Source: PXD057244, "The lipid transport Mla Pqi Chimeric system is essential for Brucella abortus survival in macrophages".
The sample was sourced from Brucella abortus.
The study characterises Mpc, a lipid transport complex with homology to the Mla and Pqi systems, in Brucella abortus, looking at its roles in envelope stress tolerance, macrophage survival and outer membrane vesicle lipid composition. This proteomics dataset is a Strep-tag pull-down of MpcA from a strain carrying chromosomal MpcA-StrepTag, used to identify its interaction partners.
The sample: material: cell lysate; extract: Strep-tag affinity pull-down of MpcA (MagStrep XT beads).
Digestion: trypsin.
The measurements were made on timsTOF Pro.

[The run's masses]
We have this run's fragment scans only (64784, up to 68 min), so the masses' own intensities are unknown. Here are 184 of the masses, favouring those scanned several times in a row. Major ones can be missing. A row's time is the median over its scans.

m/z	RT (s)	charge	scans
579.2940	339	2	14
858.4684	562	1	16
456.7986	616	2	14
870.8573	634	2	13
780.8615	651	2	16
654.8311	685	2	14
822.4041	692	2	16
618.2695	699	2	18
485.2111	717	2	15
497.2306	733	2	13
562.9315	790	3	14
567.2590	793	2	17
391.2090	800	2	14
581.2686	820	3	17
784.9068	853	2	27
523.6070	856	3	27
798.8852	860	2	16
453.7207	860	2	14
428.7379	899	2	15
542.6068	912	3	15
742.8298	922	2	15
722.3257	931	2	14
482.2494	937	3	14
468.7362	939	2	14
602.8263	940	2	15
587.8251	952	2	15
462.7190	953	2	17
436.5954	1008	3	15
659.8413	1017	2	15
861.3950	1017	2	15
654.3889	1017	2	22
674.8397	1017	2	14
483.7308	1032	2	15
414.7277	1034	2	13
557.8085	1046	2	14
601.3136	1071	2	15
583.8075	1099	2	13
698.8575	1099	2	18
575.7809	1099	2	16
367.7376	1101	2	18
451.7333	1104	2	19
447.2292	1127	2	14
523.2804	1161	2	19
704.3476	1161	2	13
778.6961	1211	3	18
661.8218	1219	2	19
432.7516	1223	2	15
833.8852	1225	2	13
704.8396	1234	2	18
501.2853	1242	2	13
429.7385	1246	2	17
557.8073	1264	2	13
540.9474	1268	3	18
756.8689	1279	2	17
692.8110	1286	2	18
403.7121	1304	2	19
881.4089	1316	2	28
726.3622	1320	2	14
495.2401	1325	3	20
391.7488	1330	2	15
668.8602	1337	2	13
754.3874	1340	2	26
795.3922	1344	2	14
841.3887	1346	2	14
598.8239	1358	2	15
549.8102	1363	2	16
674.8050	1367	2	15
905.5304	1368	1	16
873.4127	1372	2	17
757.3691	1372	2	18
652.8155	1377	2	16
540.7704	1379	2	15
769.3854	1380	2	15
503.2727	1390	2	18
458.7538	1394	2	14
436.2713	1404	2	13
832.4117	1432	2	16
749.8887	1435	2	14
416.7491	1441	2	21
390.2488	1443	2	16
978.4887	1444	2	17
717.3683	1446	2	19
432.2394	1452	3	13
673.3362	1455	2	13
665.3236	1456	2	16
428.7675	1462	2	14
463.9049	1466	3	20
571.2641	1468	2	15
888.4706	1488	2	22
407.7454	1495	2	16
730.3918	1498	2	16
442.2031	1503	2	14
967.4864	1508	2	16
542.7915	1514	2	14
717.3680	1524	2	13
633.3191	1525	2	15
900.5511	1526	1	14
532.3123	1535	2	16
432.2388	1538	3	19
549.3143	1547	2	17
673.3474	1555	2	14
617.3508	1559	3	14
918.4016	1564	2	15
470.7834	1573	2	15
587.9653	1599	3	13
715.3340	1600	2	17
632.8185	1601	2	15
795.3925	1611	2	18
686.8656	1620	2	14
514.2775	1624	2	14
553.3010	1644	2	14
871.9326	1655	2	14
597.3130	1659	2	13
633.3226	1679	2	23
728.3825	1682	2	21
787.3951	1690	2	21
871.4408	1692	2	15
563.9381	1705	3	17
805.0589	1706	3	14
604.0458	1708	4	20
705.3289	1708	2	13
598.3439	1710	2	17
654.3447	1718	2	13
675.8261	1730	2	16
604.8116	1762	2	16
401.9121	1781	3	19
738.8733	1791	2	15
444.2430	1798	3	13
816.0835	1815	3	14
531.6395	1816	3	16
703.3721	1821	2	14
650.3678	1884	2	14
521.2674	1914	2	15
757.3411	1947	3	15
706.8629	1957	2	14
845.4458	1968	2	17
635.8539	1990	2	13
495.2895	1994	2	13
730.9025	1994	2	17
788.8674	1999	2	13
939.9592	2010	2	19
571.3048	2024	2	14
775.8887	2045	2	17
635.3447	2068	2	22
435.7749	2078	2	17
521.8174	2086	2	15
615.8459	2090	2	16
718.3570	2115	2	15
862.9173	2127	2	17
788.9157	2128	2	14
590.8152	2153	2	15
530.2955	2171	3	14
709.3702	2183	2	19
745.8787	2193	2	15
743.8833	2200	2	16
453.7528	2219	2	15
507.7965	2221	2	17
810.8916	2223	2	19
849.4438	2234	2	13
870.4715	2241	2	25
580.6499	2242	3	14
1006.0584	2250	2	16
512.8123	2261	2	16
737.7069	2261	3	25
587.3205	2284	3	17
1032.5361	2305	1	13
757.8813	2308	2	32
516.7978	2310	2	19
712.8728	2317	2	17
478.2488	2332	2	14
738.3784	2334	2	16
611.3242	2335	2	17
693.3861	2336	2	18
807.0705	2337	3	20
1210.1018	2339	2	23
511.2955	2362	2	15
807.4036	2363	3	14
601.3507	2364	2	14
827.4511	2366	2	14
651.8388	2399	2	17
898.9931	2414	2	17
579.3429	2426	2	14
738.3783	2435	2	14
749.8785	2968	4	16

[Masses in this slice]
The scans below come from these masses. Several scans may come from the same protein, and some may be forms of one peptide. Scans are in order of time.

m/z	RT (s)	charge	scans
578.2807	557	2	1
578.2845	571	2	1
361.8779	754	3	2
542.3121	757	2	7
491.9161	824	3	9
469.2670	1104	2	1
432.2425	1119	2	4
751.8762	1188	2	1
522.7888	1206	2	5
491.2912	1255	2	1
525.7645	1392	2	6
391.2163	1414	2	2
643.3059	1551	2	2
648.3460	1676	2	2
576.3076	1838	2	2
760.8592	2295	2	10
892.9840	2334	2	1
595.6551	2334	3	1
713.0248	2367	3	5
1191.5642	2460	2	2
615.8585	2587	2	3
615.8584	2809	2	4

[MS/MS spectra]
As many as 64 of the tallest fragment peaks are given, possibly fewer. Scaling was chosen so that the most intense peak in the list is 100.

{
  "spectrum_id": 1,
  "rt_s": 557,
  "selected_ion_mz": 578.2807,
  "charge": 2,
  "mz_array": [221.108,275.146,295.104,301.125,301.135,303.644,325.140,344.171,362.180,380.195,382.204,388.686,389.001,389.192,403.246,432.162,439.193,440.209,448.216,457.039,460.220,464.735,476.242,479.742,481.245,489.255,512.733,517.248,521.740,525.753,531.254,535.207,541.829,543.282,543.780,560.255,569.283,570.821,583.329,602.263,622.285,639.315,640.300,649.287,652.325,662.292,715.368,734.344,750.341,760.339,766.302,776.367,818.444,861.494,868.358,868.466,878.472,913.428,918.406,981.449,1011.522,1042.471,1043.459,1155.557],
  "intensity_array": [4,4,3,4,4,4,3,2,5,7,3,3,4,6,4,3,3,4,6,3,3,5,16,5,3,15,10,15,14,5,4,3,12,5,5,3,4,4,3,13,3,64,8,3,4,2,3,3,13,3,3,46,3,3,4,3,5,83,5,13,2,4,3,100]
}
Rank 1: IEHHYSVDR
Confidence in the match: very strong, 99%
Other contenders: -
Protein: Hypothetical transglycosylase (BruAb2_0070, Q57A13)
Ions assigned:
476.24,y4
639.32,y5
776.37,y6
388.69,y6^2
913.43,y7
1042.47,y8
521.74,y8^2
380.20,b3
517.25,b4
981.45,b8
622.29,y5-NH3
448.22,y7-H2O^2
512.73,y8-H2O^2
362.18,b3-H2O
662.29,b5-H2O
489.26,a4
569.28,precursor-H2O^2
1155.56,precursor

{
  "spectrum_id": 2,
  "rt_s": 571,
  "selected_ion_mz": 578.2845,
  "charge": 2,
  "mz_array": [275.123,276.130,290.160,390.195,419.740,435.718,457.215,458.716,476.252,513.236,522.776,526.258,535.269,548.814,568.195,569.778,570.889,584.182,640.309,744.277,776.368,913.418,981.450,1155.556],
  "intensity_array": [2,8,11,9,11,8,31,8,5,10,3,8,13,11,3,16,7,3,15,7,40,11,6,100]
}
Same precursor as scan 1 and at about the same time. Recurring here: that scan's b8, y4, y6 and y7.
Rank 1: IEHHYSVDR
Confidence in the match: very strong, 98%
Other contenders: -
Protein: Hypothetical transglycosylase (BruAb2_0070, Q57A13)
Ions assigned:
476.25,y4
776.37,y6
913.42,y7
457.22,y7^2
981.45,b8
569.78,precursor-NH3^2
1155.56,precursor

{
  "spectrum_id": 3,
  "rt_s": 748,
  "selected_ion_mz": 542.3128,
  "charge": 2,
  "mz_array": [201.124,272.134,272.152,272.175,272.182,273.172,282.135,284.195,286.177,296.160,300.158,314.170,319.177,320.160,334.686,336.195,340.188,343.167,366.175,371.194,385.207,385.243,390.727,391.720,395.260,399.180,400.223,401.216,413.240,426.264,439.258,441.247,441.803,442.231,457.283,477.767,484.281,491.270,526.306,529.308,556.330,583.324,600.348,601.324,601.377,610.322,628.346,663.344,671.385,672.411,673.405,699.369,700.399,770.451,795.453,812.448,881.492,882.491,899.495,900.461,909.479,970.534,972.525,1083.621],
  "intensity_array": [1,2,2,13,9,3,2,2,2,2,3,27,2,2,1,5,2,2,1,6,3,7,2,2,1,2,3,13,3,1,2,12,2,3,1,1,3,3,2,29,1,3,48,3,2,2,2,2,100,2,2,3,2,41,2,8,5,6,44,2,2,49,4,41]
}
Rank 1: LAEVAAKEPR
Confidence in the match: very strong, 99%
Other contenders: -
Protein: Polyribonucleotide nucleotidyltransferase (pnp, Q57A96)
Ions assigned:
272.18,y2
401.22,y3
529.31,y4
600.35,y5
671.39,y6
336.20,y6^2
770.45,y7
899.50,y8
970.53,y9
314.17,b3
413.24,b4
484.28,b5
812.45,b8
583.32,y5-NH3
881.49,y8-H2O
441.25,y8-H2O^2
296.16,b3-H2O
286.18,a3
385.24,a4
1083.62,precursor
300.16,int AEV
371.19,int AEVA

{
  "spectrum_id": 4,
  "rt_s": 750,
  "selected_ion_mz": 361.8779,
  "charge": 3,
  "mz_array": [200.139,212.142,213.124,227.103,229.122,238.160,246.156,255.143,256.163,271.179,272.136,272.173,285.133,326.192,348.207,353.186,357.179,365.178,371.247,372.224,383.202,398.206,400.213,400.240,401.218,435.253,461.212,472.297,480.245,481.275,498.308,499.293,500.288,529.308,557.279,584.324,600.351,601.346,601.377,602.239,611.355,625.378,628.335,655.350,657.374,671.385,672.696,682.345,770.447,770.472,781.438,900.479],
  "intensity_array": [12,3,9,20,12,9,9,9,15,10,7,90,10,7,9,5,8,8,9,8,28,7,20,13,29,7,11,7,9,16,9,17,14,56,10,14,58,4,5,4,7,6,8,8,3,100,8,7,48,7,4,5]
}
The same neutral mass as scan 3, in a different charge state and at about the same time. The peaks in common include scan 3's y2, y3, y4, y5, y6 and y7.
Rank 1: LAEVAAKEPR
Confidence in the match: very strong, 99%
Other contenders: -
Protein: Polyribonucleotide nucleotidyltransferase (pnp, Q57A96)
Ions assigned:
272.17,y2
401.22,y3
529.31,y4
600.35,y5
671.39,y6
770.45,y7
255.14,y2-NH3
383.20,y3-H2O
200.14,int AK
227.10,int EP
271.18,int AAK

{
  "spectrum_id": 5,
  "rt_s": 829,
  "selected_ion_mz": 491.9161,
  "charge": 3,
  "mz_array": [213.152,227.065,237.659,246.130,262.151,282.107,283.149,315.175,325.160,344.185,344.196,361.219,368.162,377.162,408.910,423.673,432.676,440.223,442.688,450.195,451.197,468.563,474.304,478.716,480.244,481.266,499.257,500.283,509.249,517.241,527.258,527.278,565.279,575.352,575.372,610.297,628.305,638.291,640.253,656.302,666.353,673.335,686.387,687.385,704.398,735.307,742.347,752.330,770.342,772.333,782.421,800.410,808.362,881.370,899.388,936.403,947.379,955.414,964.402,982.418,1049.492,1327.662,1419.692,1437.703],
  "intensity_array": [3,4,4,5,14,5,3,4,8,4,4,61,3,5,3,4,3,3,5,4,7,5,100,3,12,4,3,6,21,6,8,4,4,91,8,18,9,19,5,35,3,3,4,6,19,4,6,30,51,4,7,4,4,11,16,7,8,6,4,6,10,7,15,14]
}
Rank 1: EGRPSENETLVSR
Confidence in the match: very strong, 99%
Other contenders: -
Protein: Polyribonucleotide nucleotidyltransferase (pnp, Q57A96)
Ions assigned:
262.15,y2
361.22,y3
474.30,y4
237.66,y4^2
575.35,y5
704.40,y6
440.22,b4
527.26,b5
656.30,b6
770.34,b7
899.39,b8
450.20,b8^2
344.20,y3-NH3
686.39,y6-H2O
344.19,y6-NH3^2
1327.66,y12-NH3
325.16,b3-H2O
509.25,b5-H2O
638.29,b6-H2O
752.33,b7-H2O
377.16,b7-NH3^2
881.37,b8-H2O
982.42,b9-H2O
315.18,a3
628.31,a6
742.35,a7

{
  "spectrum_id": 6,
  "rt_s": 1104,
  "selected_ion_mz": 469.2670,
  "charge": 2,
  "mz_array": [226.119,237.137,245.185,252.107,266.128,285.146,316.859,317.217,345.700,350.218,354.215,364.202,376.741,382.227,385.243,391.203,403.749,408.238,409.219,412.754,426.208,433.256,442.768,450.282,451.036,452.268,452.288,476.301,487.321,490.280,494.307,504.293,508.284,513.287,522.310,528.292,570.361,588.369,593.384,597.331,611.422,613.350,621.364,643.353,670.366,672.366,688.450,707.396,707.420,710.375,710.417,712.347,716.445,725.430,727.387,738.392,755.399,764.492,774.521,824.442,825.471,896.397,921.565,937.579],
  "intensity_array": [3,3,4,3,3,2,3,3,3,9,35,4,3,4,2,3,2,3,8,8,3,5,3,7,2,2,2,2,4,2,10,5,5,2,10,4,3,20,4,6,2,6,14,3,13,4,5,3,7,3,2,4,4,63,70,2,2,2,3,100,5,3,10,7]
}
Rank 1: IPGGYFKR
Confidence in the match: very strong, 99%
Other contenders: -
Protein: Polyribonucleotide nucleotidyltransferase (pnp, Q57A96)
Ions assigned:
450.28,y3
613.35,y4
670.37,y5
727.39,y6
364.20,y6^2
824.44,y7
433.26,y3-NH3
Likely also present: LVHTGLIGK/2 at m/z 469.30, with y3 317.22, b3 350.22, y5 487.32, b5 508.28, y6 588.37, y7 725.43

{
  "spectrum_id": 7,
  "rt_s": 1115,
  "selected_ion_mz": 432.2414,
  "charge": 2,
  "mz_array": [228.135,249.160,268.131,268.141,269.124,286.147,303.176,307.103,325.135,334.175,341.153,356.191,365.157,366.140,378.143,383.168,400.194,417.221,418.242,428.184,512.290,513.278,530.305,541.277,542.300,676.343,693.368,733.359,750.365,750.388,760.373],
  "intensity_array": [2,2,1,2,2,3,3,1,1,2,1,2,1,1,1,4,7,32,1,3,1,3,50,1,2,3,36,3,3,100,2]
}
Rank 1: IGGYQGLR
Confidence in the match: strong, 90%
Other contenders: -
Protein: Hypothetical transglycosylase (BruAb2_0070, Q57A13)
Ions assigned:
693.37,y6
750.39,y7
228.14,b3
676.34,y6-NH3
733.36,y7-NH3

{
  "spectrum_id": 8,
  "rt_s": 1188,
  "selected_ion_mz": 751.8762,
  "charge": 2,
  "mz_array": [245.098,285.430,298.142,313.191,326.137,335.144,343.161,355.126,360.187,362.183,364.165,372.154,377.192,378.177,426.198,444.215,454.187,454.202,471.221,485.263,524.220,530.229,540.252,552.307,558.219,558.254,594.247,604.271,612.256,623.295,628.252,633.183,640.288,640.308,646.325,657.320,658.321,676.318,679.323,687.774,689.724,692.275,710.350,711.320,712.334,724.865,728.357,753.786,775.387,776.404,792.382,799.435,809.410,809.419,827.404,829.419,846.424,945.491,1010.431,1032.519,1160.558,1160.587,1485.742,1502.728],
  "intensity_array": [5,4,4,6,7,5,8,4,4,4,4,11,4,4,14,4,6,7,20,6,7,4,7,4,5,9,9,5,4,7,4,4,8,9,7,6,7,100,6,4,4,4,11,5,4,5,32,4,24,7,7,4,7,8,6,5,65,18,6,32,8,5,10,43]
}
Rank 1: VNEQSVAVGQNMAR
Confidence in the match: very strong, 99%
Other contenders: -
Protein: Hypothetical transglycosylase (BruAb2_0070, Q57A13)
Ions assigned:
377.19,y3
676.32,y6
775.39,y7
846.42,y8
945.49,y9
1032.52,y10
1160.59,y11
343.16,b3
471.22,b4
558.25,b5
657.32,b6
728.36,b7
326.14,b3-NH3
640.29,b6-NH3
710.35,b7-H2O
809.42,b8-H2O
1502.73,precursor
372.15,int NEQ

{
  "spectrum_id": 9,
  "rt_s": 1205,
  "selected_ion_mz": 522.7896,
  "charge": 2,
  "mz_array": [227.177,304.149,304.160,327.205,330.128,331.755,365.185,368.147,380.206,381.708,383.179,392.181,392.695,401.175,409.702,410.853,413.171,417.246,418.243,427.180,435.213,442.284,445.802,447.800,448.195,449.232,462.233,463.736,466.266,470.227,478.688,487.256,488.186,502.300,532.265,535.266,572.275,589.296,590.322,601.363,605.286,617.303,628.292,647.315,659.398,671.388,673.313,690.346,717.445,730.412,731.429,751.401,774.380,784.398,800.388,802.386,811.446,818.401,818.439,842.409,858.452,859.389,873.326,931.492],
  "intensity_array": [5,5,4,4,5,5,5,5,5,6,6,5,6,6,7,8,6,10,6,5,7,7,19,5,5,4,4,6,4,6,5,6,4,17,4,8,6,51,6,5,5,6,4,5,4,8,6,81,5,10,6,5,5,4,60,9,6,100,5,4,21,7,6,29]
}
Rank 1: ILQTGDIER
Confidence in the match: very strong, 99%
Other contenders: -
Protein: Hypothetical transglycosylase (BruAb2_0070, Q57A13)
Ions assigned:
304.16,y2
417.25,y3
532.27,y4
589.30,y5
690.35,y6
818.40,y7
409.70,y7^2
931.49,y8
227.18,b2
572.28,y5-NH3
673.31,y6-NH3
800.39,y7-H2O

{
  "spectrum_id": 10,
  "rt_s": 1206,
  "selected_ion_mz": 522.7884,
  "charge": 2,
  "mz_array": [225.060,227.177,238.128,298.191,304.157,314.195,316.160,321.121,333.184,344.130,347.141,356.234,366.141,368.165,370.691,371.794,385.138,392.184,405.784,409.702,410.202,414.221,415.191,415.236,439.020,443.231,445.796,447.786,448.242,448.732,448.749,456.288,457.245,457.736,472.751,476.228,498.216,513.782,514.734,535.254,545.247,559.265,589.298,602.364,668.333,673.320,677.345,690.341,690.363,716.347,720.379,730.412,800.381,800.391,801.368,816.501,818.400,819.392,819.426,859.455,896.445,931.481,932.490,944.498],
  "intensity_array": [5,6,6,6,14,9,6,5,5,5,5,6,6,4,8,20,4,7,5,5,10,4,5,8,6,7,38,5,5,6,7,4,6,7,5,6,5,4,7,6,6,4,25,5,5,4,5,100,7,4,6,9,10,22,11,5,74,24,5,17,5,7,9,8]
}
Same precursor as scan 9 and at about the same time. Recurring here: that scan's b2, y2, y5, y6, y7, y7^2 and y8.
Rank 1: ILQTGDIER
Confidence in the match: very strong, 99%
Other contenders: -
Protein: Hypothetical transglycosylase (BruAb2_0070, Q57A13)
Ions assigned:
304.16,y2
589.30,y5
690.34,y6
818.40,y7
409.70,y7^2
931.48,y8
227.18,b2
456.29,b4
673.32,y6-NH3
800.39,y7-H2O
801.37,y7-NH3
457.25,y8-H2O^2
457.74,y8-NH3^2
513.78,precursor-H2O^2

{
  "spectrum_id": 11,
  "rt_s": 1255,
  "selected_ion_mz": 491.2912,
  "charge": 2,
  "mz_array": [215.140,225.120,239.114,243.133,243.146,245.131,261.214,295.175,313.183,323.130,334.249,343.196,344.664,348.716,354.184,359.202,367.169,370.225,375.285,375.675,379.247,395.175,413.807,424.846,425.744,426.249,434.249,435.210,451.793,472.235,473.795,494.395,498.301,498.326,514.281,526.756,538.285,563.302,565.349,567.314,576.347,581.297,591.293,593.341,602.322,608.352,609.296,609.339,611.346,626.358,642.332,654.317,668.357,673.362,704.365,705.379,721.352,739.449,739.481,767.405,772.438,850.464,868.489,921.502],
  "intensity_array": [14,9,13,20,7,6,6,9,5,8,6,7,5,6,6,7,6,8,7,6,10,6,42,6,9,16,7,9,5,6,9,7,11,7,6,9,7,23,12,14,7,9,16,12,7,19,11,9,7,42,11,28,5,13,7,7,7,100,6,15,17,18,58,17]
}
Rank 1: LELQTHLK
Confidence in the match: very strong, 98%
Other contenders: -
Protein: Hypothetical transglycosylase (BruAb2_0070, Q57A13)
Ions assigned:
498.30,y4
626.36,y5
739.45,y6
370.23,y6^2
868.49,y7
243.13,b2
379.25,y3-H2O
608.35,y5-H2O
609.34,y5-NH3
850.46,y7-H2O
425.74,y7-H2O^2
225.12,b2-H2O
567.31,b5-H2O
704.37,b6-H2O
215.14,a2
239.11,int TH
343.20,int LQT
367.17,int QTH

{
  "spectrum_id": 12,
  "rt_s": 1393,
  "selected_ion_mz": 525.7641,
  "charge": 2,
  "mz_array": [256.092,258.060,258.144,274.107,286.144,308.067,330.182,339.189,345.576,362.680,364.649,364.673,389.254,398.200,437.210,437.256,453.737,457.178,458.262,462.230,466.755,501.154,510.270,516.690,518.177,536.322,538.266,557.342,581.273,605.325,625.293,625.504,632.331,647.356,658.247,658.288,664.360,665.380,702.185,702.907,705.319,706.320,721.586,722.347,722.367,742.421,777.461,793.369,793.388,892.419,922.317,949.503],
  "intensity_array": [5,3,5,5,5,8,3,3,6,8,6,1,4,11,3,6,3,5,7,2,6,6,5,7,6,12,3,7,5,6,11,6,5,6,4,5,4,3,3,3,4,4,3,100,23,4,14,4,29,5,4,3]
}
Rank 1: SGIAPSTFDR
Confidence in the match: very strong, 99%
Other contenders: -
Protein: Hypothetical transglycosylase (BruAb2_0070, Q57A13)
Ions assigned:
437.21,y3
538.27,y4
625.29,y5
722.35,y6
793.39,y7
453.74,y8^2
258.14,b3
705.32,y6-NH3

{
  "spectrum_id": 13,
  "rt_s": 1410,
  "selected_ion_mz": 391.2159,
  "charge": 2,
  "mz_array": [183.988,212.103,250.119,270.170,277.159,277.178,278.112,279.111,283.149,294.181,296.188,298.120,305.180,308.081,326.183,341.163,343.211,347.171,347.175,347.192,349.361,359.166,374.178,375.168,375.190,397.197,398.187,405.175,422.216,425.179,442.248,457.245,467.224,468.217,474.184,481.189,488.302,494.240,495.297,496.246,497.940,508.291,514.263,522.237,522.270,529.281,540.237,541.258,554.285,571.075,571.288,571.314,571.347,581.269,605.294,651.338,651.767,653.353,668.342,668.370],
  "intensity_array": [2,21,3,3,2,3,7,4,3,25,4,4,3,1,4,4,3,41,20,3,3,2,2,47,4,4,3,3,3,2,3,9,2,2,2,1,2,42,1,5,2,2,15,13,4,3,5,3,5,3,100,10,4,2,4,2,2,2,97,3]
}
Compared with scan 6, the neutral mass is about 156.10 Da lighter. Shifted by that mass: scan 6's y3 to 294.18 (y2 here), y4 to 457.25 (y3 here), y5 to 514.26 (y4 here), y6 to 571.29 (y5 here), y7 to 668.34 (y6 here).
Rank 1: IPGGYFK
Confidence in the match: very strong, 99%
Other contenders: -
Protein: Polyribonucleotide nucleotidyltransferase (pnp, Q57A96)
Ions assigned:
294.18,y2
457.25,y3
514.26,y4
571.29,y5
668.34,y6
277.16,y2-NH3
212.10,int PGG
278.11,int GGY
375.17,int PGGY
425.18,int GGYF
522.24,int PGGYF

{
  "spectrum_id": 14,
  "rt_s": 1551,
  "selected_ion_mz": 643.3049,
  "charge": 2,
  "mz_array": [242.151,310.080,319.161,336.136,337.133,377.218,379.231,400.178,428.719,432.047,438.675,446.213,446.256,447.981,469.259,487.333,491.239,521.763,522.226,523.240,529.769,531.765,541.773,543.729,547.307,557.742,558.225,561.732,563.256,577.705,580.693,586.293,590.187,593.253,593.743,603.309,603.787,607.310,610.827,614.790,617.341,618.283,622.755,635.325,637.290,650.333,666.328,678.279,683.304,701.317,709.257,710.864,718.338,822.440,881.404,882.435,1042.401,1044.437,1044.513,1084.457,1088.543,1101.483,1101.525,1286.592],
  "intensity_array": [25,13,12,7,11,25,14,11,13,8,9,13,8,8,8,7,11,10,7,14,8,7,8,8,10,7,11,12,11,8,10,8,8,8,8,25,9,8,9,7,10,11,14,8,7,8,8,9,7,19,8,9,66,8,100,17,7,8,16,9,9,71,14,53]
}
Rank 1: ALGYYDGNIDGK
Confidence in the match: very strong, 99%
Other contenders: -
Protein: Hypothetical transglycosylase (BruAb2_0070, Q57A13)
Ions assigned:
319.16,y3
603.31,y6
718.34,y7
881.40,y8
1101.48,y10
242.15,b3
683.30,b6
701.32,y7-NH3
1084.46,y10-NH3

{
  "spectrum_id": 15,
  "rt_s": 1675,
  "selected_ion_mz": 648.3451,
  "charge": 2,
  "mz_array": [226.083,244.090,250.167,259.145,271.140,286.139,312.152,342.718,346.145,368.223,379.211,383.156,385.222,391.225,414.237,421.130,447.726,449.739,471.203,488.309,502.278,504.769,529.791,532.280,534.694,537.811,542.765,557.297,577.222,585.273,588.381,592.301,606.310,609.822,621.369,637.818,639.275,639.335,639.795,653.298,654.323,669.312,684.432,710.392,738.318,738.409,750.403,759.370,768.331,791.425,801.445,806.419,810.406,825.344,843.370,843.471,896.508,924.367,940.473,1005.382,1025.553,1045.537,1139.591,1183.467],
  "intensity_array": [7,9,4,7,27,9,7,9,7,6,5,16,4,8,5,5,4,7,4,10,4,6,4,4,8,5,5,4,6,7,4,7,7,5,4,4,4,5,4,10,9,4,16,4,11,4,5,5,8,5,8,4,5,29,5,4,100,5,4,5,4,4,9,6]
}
Rank 1: GVNEPDPVVLEK
Confidence in the match: strong, 90%
Other contenders: -
Protein: Hypothetical transglycosylase (BruAb2_0070, Q57A13)
Ions assigned:
488.31,y4
684.43,y6
342.72,y6^2
896.51,y8
1025.55,y9
1139.59,y10
271.14,b3
391.23,y7-H2O^2
504.77,y9-NH3^2
383.16,b4-NH3
639.34,precursor-H2O^2

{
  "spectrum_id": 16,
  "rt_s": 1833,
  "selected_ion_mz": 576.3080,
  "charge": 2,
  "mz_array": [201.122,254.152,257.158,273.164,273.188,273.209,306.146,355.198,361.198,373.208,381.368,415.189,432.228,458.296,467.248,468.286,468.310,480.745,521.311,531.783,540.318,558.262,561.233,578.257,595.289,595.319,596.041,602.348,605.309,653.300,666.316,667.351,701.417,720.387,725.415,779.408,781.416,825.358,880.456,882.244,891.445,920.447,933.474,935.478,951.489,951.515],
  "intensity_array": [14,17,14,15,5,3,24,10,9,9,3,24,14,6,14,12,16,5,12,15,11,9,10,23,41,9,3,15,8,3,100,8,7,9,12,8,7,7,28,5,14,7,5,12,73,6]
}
Rank 1: SLATLAYADAR
Confidence in the match: very strong, 99%
Other contenders: -
Protein: Hypothetical transglycosylase (BruAb2_0070, Q57A13)
Ions assigned:
432.23,y4
595.29,y5
666.32,y6
779.41,y7
880.46,y8
951.49,y9
201.12,b2
373.21,b4
720.39,b7
415.19,y4-NH3
578.26,y5-NH3
933.47,y9-H2O
467.25,y9-H2O^2
254.15,b3-H2O
355.20,b4-H2O
468.29,b5-H2O
306.15,int AYA

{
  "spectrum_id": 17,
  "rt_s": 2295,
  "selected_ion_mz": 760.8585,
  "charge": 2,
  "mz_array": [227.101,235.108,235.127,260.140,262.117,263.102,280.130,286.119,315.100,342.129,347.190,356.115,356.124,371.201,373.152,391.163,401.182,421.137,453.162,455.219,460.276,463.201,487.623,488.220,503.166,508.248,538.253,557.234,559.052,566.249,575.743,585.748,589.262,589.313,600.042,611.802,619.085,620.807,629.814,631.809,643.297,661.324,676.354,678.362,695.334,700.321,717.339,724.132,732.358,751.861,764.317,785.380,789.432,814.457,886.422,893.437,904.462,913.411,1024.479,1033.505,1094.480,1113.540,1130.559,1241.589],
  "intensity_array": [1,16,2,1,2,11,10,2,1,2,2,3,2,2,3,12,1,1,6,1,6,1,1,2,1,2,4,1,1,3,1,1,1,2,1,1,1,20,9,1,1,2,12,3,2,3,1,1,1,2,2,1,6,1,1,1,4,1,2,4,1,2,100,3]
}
Rank 1: DFQPEDLSELEAK
Confidence in the match: very strong, 99%
Other contenders: -
Protein: Polyribonucleotide nucleotidyltransferase (pnp, Q57A96)
Ions assigned:
347.19,y3
460.28,y4
589.31,y5
676.35,y6
789.43,y7
904.46,y8
1033.51,y9
1130.56,y10
629.81,y11^2
263.10,b2
391.16,b3
488.22,b4
508.25,y9-H2O^2
1113.54,y10-NH3
1241.59,y11-NH3
620.81,y11-H2O^2
373.15,b3-H2O
235.11,a2
751.86,precursor-H2O^2
227.10,int PE
342.13,int PED

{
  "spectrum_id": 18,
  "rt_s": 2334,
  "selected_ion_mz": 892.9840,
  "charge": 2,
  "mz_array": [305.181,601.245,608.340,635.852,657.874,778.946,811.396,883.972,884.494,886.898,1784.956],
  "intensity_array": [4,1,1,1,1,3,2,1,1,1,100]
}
Rank 1: VEIEWGGRPLTLETGK
Confidence in the match: weak, 60%
Other contenders: -
Protein: Polyribonucleotide nucleotidyltransferase (pnp, Q57A96), if the peptide is right
Ions assigned:
305.18,y3
657.87,y12^2
883.97,precursor-H2O^2
1784.96,precursor

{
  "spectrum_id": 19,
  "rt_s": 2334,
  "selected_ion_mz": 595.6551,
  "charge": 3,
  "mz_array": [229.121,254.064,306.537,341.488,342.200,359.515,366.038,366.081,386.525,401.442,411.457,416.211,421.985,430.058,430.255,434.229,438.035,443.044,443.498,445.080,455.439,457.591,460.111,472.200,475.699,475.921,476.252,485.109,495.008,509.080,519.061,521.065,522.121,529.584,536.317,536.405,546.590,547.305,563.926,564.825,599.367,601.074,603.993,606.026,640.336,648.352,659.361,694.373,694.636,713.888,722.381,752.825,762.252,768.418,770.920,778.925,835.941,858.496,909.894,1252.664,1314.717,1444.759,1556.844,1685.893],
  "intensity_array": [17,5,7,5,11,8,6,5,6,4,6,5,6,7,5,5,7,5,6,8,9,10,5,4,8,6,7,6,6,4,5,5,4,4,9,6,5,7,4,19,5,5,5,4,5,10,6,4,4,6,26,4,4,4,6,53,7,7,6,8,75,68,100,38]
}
Rank 1: VEIEWGGRPLTLETGK
Confidence in the match: very strong, 99%
Other contenders: -
Protein: Polyribonucleotide nucleotidyltransferase (pnp, Q57A96)
Ions assigned:
434.23,y4
547.31,y5
648.35,y6
858.50,y8
536.32,y10^2
564.83,y11^2
1314.72,y12
722.38,y13^2
1556.84,y14
778.93,y14^2
1685.89,y15
229.12,b2
342.20,b3
416.21,y4-H2O

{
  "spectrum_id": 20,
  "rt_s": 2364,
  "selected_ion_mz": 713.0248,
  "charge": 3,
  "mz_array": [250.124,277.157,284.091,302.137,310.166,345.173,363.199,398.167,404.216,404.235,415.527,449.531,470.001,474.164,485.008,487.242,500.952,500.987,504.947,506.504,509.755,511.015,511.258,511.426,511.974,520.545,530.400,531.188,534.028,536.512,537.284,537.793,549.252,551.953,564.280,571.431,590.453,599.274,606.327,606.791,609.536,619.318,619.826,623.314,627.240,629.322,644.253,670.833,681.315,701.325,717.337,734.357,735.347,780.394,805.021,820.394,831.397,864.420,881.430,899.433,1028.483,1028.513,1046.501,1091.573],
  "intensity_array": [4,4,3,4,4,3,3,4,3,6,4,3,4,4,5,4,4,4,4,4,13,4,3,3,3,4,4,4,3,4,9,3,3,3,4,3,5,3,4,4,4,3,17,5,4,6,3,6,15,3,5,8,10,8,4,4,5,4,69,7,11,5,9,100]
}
Rank 1: EPKPGQDFFPLTVNYQEK
Confidence in the match: strong, 90%
Other contenders: -
Protein: Polyribonucleotide nucleotidyltransferase (pnp, Q57A96)
Ions assigned:
404.22,y3
681.32,y5
780.39,y6
881.43,y7
1091.57,y9
619.83,y10^2
899.43,b8
1046.50,b9
864.42,y7-NH3
537.28,y9-H2O^2
619.32,b6-H2O
310.17,b6-H2O^2
734.36,b7-H2O
1028.48,b9-H2O
670.83,b12-NH3^2
398.17,int PGQD
623.31,int PKPGQD

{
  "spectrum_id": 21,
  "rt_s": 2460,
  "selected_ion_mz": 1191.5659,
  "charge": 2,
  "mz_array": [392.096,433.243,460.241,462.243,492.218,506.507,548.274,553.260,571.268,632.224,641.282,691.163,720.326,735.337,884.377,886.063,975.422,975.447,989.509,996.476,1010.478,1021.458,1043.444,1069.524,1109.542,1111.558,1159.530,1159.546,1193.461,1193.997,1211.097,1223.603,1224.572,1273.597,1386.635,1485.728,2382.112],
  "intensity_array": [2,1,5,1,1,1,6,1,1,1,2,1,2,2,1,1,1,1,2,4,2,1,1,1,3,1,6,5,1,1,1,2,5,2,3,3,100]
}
Rank 1: VGYIDGEYVLNPNIDEMPESK
Confidence in the match: strong, 90%
Other contenders: -
Protein: Polyribonucleotide nucleotidyltransferase (pnp, Q57A96)
Ions assigned:
460.24,y4
720.33,y6
1159.53,y10
1273.60,y11
1386.64,y12
1485.73,y13
975.45,y17^2
433.24,b4
548.27,b5
996.48,b9
1109.54,b10
1223.60,b11
571.27,y10-H2O^2
2382.11,precursor

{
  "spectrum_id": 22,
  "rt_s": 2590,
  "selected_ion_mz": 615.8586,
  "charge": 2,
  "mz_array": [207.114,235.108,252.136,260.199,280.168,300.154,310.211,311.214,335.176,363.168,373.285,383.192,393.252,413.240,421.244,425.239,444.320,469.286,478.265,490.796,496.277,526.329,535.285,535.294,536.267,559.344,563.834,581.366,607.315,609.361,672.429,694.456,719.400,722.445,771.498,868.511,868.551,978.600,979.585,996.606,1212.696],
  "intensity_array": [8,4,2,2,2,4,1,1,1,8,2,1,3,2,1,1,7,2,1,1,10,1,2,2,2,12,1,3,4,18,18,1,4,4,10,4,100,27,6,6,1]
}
Rank 1: SFQPVIDAIIK
Confidence in the match: very strong, 99%
Other contenders: -
Protein: Polyribonucleotide nucleotidyltransferase (pnp, Q57A96)
Ions assigned:
260.20,y2
373.29,y3
444.32,y4
559.34,y5
672.43,y6
771.50,y7
868.55,y8
996.61,y9
235.11,b2
363.17,b3
978.60,y9-H2O
979.59,y9-NH3
563.83,y10-NH3^2
207.11,a2
335.18,a3
300.15,int IDA
310.21,int PVI
413.24,int IDAI
425.24,int PVID
496.28,int PVIDA
609.36,int PVIDAI

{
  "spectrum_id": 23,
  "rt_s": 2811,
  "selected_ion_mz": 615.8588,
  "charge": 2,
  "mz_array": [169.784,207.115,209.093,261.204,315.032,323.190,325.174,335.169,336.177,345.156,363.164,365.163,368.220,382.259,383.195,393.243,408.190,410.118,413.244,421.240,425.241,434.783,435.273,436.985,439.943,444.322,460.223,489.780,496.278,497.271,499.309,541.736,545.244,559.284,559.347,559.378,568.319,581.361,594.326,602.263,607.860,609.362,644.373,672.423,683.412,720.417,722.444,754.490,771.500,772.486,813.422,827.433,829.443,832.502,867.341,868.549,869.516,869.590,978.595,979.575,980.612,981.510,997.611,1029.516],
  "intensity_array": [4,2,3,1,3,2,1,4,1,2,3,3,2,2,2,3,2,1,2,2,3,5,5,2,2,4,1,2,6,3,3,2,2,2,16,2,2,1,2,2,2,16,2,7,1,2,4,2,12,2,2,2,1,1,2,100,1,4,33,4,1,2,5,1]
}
Same precursor as scan 22, but 4 min later. Shared peaks include scan 22's b3, y4, y5, y6, y7 and y8.
Rank 1: SFQPVIDAIIK
Confidence in the match: very strong, 99%
Other contenders: -
Protein: Polyribonucleotide nucleotidyltransferase (pnp, Q57A96)
Ions assigned:
444.32,y4
559.35,y5
672.42,y6
771.50,y7
868.55,y8
434.78,y8^2
363.16,b3
460.22,b4
559.28,b5
978.60,y9-H2O
979.58,y9-NH3
345.16,b3-H2O
207.12,a2
335.17,a3
425.24,int PVID
496.28,int PVIDA
609.36,int PVIDAI

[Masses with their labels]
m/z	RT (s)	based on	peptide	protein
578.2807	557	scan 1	IEHHYSVDR	Hypothetical transglycosylase (Q57A13)
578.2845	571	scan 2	IEHHYSVDR	Hypothetical transglycosylase (Q57A13)
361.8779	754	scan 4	LAEVAAKEPR	pnp
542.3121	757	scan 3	LAEVAAKEPR	pnp
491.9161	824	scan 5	EGRPSENETLVSR	pnp
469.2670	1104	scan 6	IPGGYFKR	pnp
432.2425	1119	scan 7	IGGYQGLR	Hypothetical transglycosylase (Q57A13)
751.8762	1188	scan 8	VNEQSVAVGQNMAR	Hypothetical transglycosylase (Q57A13)
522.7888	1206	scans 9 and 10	ILQTGDIER	Hypothetical transglycosylase (Q57A13)
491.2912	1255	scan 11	LELQTHLK	Hypothetical transglycosylase (Q57A13)
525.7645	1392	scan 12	SGIAPSTFDR	Hypothetical transglycosylase (Q57A13)
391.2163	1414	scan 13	IPGGYFK	pnp
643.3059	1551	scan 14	ALGYYDGNIDGK	Hypothetical transglycosylase (Q57A13)
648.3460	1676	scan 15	GVNEPDPVVLEK	Hypothetical transglycosylase (Q57A13)
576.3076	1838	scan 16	SLATLAYADAR	Hypothetical transglycosylase (Q57A13)
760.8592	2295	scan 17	DFQPEDLSELEAK	pnp
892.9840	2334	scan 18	VEIEWGGRPLTLETGK (uncertain)	pnp, if the peptide is right
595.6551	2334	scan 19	VEIEWGGRPLTLETGK	pnp
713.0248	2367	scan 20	EPKPGQDFFPLTVNYQEK	pnp
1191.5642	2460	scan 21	VGYIDGEYVLNPNIDEMPESK	pnp
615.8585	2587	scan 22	SFQPVIDAIIK	pnp
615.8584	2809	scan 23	SFQPVIDAIIK	pnp

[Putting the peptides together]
- Scans 1, 2, 7, 8, 9, 10, 11, 12, 14, 15 and 16: 9 peptides of Hypothetical transglycosylase (BruAb2_0070, Q57A13). These scans cover residues 54-63, 67-78, 97-110, 119-127, 156-166, 181-189, 335-342 and 358-377 of its 412 residues.
- Scans 3, 4, 5, 6, 13, 17, 19, 20, 21, 22 and 23: 9 peptides of Polyribonucleotide nucleotidyltransferase (pnp, Q57A96). These scans cover residues 7-22, 49-66, 73-93, 154-174 and 211-244 of its 714 residues. Scan 18 may belong here too.